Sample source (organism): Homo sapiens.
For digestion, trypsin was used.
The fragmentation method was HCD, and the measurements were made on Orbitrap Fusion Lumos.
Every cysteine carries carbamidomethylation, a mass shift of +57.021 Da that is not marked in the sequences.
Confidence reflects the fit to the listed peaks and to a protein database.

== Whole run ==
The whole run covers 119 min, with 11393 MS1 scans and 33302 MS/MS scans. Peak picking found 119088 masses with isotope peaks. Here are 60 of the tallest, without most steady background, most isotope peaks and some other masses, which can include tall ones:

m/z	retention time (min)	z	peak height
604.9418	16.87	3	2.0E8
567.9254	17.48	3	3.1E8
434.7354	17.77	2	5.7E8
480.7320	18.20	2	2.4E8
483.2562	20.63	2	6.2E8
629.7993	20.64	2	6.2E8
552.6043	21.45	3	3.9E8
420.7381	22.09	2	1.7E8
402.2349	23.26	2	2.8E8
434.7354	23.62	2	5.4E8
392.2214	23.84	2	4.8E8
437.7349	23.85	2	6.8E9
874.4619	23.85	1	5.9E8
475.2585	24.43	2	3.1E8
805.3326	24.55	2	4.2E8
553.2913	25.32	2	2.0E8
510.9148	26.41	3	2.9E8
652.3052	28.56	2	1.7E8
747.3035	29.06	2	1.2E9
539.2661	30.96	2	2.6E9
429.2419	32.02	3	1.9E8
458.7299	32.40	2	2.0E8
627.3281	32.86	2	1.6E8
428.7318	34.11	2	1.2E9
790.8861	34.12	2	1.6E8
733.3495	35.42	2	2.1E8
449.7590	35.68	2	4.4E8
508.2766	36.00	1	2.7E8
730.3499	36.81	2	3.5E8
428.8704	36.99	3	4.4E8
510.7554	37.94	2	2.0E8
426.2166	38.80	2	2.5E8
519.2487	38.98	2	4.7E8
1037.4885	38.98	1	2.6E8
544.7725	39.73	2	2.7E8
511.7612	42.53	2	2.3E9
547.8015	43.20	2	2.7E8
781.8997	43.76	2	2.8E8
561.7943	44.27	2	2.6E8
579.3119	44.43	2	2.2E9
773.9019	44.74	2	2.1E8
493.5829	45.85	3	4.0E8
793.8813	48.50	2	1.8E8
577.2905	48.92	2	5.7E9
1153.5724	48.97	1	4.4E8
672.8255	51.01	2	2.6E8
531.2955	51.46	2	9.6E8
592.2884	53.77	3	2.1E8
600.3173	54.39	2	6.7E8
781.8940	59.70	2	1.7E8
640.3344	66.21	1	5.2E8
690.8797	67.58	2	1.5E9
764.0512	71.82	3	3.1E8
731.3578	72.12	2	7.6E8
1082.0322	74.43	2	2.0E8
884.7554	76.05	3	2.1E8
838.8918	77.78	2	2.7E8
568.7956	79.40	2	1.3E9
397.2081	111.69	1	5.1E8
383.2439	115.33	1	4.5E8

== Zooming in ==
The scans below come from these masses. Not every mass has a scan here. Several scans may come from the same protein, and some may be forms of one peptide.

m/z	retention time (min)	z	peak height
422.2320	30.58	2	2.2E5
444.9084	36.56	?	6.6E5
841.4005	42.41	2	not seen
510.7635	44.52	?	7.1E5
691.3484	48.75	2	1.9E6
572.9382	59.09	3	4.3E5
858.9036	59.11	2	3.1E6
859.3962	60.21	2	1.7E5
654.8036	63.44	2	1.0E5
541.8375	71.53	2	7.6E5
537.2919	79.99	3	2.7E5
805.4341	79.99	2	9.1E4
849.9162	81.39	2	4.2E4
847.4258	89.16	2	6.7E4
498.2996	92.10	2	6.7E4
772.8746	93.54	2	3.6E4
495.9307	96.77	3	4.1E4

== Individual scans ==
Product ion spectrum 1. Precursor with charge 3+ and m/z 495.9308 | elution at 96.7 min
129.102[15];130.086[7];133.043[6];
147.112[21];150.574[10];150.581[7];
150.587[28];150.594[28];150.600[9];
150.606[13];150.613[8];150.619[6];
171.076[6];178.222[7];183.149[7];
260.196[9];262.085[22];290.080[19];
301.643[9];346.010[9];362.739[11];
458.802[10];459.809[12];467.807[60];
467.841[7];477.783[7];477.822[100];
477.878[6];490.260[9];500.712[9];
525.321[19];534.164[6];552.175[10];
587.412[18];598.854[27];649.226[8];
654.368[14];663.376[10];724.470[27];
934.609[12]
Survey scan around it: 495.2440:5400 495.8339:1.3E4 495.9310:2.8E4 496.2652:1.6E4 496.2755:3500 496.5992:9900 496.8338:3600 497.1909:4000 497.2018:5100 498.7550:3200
Proposed peptide: CEFDPLHTLLLK
Confidence in the match: confident, 99%
Peak assignments:
y1-H2O	129.102
y1-NH3	130.086
a1	133.043
y1	147.112
y2	260.196
a2	262.085
b2	290.080
y6++	362.739
y8-H2O++	458.802
y8++	467.807
b8++	500.712
y9++	525.321
b4-H2O	534.164
b4	552.175
y5	587.412
y10++	598.854
b5	649.226
y11-H2O++	654.368
y11++	663.376
y6	724.470
y8	934.609

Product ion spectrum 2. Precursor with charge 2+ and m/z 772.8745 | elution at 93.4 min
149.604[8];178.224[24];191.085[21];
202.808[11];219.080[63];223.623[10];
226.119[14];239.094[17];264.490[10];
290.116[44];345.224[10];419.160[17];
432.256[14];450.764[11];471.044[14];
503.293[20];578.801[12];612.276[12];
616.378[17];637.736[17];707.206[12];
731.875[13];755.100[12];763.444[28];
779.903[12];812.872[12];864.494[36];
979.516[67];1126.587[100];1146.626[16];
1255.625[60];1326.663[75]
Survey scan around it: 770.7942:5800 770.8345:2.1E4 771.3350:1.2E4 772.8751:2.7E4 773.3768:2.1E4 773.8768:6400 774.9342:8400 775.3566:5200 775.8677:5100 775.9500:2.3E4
Proposed peptide: M(ox)AAEFDTFLASGLR
Confidence in the match: confident, 99%
Peak assignments:
a2	191.085
b2	219.080
b3-CH4SO	226.119
b3	290.116
y3	345.224
b4	419.160
y4	432.256
y5	503.293
y6	616.378
y7	763.444
y8	864.494
y9	979.516
y10	1126.587
y11	1255.625
y12	1326.663

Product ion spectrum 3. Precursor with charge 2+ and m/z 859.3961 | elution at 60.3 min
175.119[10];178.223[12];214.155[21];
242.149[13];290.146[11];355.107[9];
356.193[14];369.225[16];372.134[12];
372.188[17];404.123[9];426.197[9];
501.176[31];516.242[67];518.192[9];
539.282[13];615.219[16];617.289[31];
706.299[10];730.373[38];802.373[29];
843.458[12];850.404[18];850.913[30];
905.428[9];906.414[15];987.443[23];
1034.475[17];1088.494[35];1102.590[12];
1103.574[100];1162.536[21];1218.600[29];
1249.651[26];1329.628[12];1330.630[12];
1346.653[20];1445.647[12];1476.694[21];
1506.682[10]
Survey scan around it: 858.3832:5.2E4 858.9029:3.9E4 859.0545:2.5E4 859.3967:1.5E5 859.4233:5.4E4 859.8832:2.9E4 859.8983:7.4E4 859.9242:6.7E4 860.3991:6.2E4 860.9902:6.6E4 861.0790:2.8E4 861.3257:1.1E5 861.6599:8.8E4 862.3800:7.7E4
Proposed peptide: NPCQDPYILTPEN(deam)R
Confidence in the match: confident, 99%
Peak assignments:
y1	175.119
y2	290.146
b3-NH3	355.107
b3	372.134
int. CQD	404.123
int. PCQD	501.176
y4	516.242
b5	615.219
y5	617.289
y6	730.373
y13++	802.373
y7	843.458
y9	1103.574
y10	1218.600
y11-NH3	1329.628
y11-NH3 13C	1330.630
y11	1346.653
y12	1506.682

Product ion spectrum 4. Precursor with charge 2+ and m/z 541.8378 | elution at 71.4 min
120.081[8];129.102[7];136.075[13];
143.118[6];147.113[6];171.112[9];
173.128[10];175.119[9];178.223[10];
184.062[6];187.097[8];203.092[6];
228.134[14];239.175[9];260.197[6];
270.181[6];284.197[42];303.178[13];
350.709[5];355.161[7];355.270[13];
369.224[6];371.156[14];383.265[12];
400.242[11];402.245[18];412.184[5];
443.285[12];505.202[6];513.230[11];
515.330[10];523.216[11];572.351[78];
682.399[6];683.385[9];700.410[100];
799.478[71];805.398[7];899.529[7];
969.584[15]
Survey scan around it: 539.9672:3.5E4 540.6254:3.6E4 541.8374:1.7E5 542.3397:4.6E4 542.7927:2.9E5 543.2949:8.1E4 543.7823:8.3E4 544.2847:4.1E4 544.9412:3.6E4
Proposed peptide: LGIVQGIVGAR
Confidence in the match: confident, 99%
Peak assignments:
a2	143.118
b2	171.112
y1	175.119
int. VQ	228.134
int. GIV	270.181
b3	284.197
y3	303.178
y7++	350.709
a4	355.270
b4	383.265
y8++	400.242
y4	402.245
y5	515.330
y6	572.351
y7-NH3	683.385
y7	700.410
y8	799.478
y10	969.584

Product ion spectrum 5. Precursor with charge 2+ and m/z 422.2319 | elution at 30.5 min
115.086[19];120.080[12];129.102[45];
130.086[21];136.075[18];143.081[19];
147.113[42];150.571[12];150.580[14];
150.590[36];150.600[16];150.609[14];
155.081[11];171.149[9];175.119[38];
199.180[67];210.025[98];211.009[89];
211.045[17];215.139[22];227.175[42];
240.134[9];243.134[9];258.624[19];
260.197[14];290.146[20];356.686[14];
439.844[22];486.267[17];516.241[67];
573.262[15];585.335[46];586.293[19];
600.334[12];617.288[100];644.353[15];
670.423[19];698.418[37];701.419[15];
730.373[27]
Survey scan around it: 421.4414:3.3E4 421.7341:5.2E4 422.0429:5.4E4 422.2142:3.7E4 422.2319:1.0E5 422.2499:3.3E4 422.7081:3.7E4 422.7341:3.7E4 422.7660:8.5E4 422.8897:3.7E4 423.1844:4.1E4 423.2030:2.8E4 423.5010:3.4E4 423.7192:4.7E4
Relative to scan 3, the neutral mass is about 874.33 Da lighter. Shared peaks include scan 3's y1, y2, y4, y5 and y6.
Proposed peptide: ILTPEN(deam)R
Confidence in the match: confident, 99%
Peak assignments:
y1	175.119
a2	199.180
b2	227.175
y4++	258.624
y2	290.146
y6-H2O++	356.686
y4	516.241
y5	617.288
y6	730.373

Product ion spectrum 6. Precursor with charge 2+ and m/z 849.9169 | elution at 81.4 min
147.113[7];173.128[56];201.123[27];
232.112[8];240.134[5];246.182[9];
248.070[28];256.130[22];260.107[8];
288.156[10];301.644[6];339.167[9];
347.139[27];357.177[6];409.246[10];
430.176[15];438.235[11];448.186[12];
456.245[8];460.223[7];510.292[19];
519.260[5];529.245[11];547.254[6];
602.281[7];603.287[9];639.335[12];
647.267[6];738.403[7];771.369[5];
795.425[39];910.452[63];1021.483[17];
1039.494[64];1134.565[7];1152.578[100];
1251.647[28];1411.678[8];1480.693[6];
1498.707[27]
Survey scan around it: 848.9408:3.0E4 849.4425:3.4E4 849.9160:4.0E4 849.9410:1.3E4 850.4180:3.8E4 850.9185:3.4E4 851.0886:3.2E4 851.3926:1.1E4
Proposed peptide: TVSCVLEDGVETYVK
Confidence in the match: confident, 99%
Peak assignments:
y1	147.113
a2	173.128
b2	201.123
int. CV-CO	232.112
y2	246.182
int. SC	248.070
int. CV	260.107
b3	288.156
int. VSC	347.139
y3	409.246
b4-H2O	430.176
b4	448.186
int. SCVL	460.223
y4	510.292
a5	519.260
b5-H2O	529.245
b5	547.254
y5	639.335
y6	738.403
b7-H2O	771.369
y7	795.425
y8	910.452
y9-H2O	1021.483
y9	1039.494
y10-H2O	1134.565
y10	1152.578
y11	1251.647
y12	1411.678
y13-H2O	1480.693
y13	1498.707

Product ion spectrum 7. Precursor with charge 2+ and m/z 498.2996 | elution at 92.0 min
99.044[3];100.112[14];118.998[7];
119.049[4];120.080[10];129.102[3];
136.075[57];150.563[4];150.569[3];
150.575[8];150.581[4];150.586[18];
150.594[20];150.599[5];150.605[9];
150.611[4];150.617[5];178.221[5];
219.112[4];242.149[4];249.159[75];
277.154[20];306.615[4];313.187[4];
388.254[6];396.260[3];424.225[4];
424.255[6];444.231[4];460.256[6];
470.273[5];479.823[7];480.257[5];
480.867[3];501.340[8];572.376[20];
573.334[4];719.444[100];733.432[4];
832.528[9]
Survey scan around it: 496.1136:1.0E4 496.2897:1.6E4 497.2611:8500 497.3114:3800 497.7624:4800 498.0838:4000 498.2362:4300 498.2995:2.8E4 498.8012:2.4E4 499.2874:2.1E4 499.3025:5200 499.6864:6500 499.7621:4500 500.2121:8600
Proposed peptide: YLFALQLK
Confidence in the match: confident, 98%
Peak assignments:
imm F	120.080
y1-H2O	129.102
imm Y	136.075
int. FA	219.112
int. LQ	242.149
a2	249.159
b2	277.154
int. ALQ	313.187
y3	388.254
b3	424.225
int. FALQ	460.256
y4	501.340
y5	572.376
y6	719.444
y7	832.528

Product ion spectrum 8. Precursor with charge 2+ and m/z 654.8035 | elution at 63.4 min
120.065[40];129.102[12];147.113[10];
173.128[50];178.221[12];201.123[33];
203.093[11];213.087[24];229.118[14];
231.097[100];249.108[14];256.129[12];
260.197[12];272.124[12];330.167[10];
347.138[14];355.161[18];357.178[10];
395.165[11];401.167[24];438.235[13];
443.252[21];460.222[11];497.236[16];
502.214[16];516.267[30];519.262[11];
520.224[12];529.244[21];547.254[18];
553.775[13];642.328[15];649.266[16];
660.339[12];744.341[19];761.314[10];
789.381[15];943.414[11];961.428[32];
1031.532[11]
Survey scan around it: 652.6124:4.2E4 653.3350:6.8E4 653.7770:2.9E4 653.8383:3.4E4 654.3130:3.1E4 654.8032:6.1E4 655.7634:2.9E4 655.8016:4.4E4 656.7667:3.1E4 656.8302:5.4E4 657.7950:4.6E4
Relative to scan 6, the neutral mass is about 390.23 Da lighter. The peaks in common include scan 6's b2 and b5. Moved by the same mass: scan 6's y4 to 120.065 (y1 here), y5 to 249.108 (y2 here), y8 to 520.224 (y5 here), y9 to 649.266 (y6 here).
Proposed peptide: TVSCVLEDGVET
Confidence in the match: confident, 99%
Peak assignments:
y1	120.065
a2	173.128
b2	201.123
int. VE	229.118
y2-H2O	231.097
y2	249.108
int. DGV	272.124
y3-H2O	330.167
int. VSC	347.138
int. EDGV	401.167
int. SCVL	460.222
y5-H2O	502.214
a5	519.262
y5	520.224
b5-H2O	529.244
b5	547.254
b6-H2O	642.328
y6	649.266
b6	660.339
y7-H2O	744.341
b7	789.381
b9-H2O	943.414
b9	961.428

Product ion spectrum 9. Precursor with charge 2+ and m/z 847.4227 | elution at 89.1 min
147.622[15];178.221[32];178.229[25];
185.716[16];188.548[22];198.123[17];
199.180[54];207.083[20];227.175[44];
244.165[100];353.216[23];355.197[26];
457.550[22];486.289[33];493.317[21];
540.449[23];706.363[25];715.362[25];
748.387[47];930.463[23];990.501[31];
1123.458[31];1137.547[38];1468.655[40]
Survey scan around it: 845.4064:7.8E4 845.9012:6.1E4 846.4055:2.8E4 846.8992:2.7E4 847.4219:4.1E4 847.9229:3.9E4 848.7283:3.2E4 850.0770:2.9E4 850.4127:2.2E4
Proposed peptide: LLDNTM(ox)EIFDIEPK
Confidence in the match: fairly confident, 90%
Peak assignments:
a2	199.180
b2	227.175
y2	244.165
y3-H2O	355.197
y4	486.289
y6	748.387
y8	990.501
y9	1137.547

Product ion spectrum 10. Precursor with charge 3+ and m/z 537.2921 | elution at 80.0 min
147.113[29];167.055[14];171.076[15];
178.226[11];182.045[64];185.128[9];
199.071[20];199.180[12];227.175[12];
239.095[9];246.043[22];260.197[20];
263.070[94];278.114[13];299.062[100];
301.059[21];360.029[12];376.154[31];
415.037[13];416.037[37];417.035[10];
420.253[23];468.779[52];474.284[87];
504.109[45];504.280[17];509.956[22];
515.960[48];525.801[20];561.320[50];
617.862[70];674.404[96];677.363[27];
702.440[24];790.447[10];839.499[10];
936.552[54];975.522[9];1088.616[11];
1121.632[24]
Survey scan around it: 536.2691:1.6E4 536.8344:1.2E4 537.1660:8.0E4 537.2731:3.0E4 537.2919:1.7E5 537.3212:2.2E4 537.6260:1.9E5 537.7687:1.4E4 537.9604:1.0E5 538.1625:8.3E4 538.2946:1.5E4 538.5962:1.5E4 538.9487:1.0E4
Proposed peptide: DM(ox)LLANPHELSLLK
Confidence in the match: confident, 99%
Peak assignments:
y1	147.113
int. LA	185.128
b2-CH4SO	199.071
int. LL-CO	199.180
int. LL	227.175
y2	260.197
b2	263.070
b3	376.154
y7++	420.253
y8++	468.779
parent-CH4SO+++	515.960
y9++	525.801
y10++	561.320
y11++	617.862
y12++	674.404
int. PHELSL	677.363
y6	702.440
y7	839.499
y8	936.552
y10	1121.632

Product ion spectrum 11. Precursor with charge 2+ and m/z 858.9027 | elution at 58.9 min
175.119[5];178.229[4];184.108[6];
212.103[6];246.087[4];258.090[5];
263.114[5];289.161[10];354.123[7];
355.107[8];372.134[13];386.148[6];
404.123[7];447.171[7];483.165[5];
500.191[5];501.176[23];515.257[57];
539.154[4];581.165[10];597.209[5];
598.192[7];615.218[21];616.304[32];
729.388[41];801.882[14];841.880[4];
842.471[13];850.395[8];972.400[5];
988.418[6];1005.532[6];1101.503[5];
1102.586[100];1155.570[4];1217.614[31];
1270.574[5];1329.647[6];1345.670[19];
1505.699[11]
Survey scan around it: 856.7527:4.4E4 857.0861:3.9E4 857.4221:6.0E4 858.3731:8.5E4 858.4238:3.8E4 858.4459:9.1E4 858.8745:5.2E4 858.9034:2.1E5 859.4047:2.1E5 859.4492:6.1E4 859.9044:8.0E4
Relative to scan 3, the neutral mass is about 0.99 Da lighter. Recurring here: scan 3's b3, b5 and y1. Shifted by that mass: that scan's y2 to 289.161, y4 to 515.257, y5 to 616.304, y6 to 729.388, y7 to 842.471.
Proposed peptide: NPCQDPYILTPENR
Confidence in the match: confident, 99%
Peak assignments:
y1	175.119
a2	184.108
b2	212.103
int. PC	258.090
y2	289.161
b3-H2O	354.123
b3-NH3	355.107
b3	372.134
int. PCQ	386.148
int. CQD	404.123
b4-NH3	483.165
b4	500.191
int. PCQD	501.176
y4	515.257
b5-H2O	597.209
b5-NH3	598.192
b5	615.218
y5	616.304
y6	729.388
y13++	801.882
y7	842.471
parent-NH3++	850.395
b8	988.418
y8	1005.532
b9	1101.503
y9	1102.586
y10	1217.614
y11	1345.670
y12	1505.699

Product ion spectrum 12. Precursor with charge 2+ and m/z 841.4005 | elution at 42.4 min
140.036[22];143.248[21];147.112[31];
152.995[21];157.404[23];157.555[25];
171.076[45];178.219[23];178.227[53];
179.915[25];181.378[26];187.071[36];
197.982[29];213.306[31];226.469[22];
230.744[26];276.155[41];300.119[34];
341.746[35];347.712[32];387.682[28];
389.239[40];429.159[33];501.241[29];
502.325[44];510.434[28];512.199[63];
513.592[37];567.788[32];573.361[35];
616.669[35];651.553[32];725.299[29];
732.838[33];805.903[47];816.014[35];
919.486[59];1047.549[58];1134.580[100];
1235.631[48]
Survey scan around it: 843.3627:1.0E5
Proposed peptide: ETN(deam)TTSQM(ox)QAALLEK
Confidence in the match: fairly confident, 90%
Peak assignments:
y1	147.112
y2	276.155
y3	389.239
b4-H2O	429.159
y4	502.325
y5	573.361
y8	919.486
y9	1047.549
y10	1134.580
y11	1235.631

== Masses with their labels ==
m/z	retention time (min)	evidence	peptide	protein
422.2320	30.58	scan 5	ILTPEN(deam)R	EFEMP1 (or a close relative)
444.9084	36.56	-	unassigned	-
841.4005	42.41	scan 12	ETN(deam)TTSQM(ox)QAALLEK	EMILIN1
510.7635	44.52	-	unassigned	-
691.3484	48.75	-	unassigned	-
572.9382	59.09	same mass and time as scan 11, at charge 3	NPCQDPYILTPENR	EFEMP1
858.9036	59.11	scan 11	NPCQDPYILTPENR	EFEMP1
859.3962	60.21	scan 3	NPCQDPYILTPEN(deam)R	EFEMP1
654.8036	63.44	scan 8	TVSCVLEDGVET	EMILIN1
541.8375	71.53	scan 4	LGIVQGIVGAR	LAMB2
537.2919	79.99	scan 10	DM(ox)LLANPHELSLLK	DDI2
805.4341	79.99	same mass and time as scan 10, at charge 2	DM(ox)LLANPHELSLLK	DDI2
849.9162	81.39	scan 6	TVSCVLEDGVETYVK	EMILIN1
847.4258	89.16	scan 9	LLDNTM(ox)EIFDIEPK	FARP2
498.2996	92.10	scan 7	YLFALQLK	FARP2
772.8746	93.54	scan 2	M(ox)AAEFDTFLASGLR	MFNG
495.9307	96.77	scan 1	CEFDPLHTLLLK	COBLL1

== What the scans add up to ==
- Scans 3, 5 and 11: 2 peptides of EGF-containing fibulin-like extracellular matrix protein 1 (EFEMP1, Q12805). These scans cover residues 363-376 of its 493 residues. 1 of the peptides could also come from a close relative.
- Scans 6, 8 and 12: 3 peptides of EMILIN-1 (EMILIN1, Q9Y6C2). These scans cover residues 67-81 and 764-778 of its 1016 residues.
- Scans 7 and 9: 2 peptides of FERM, ARHGEF and pleckstrin domain-containing protein 2 (FARP2, O94887). These scans cover residues 50-63 and 138-145 of its 1054 residues.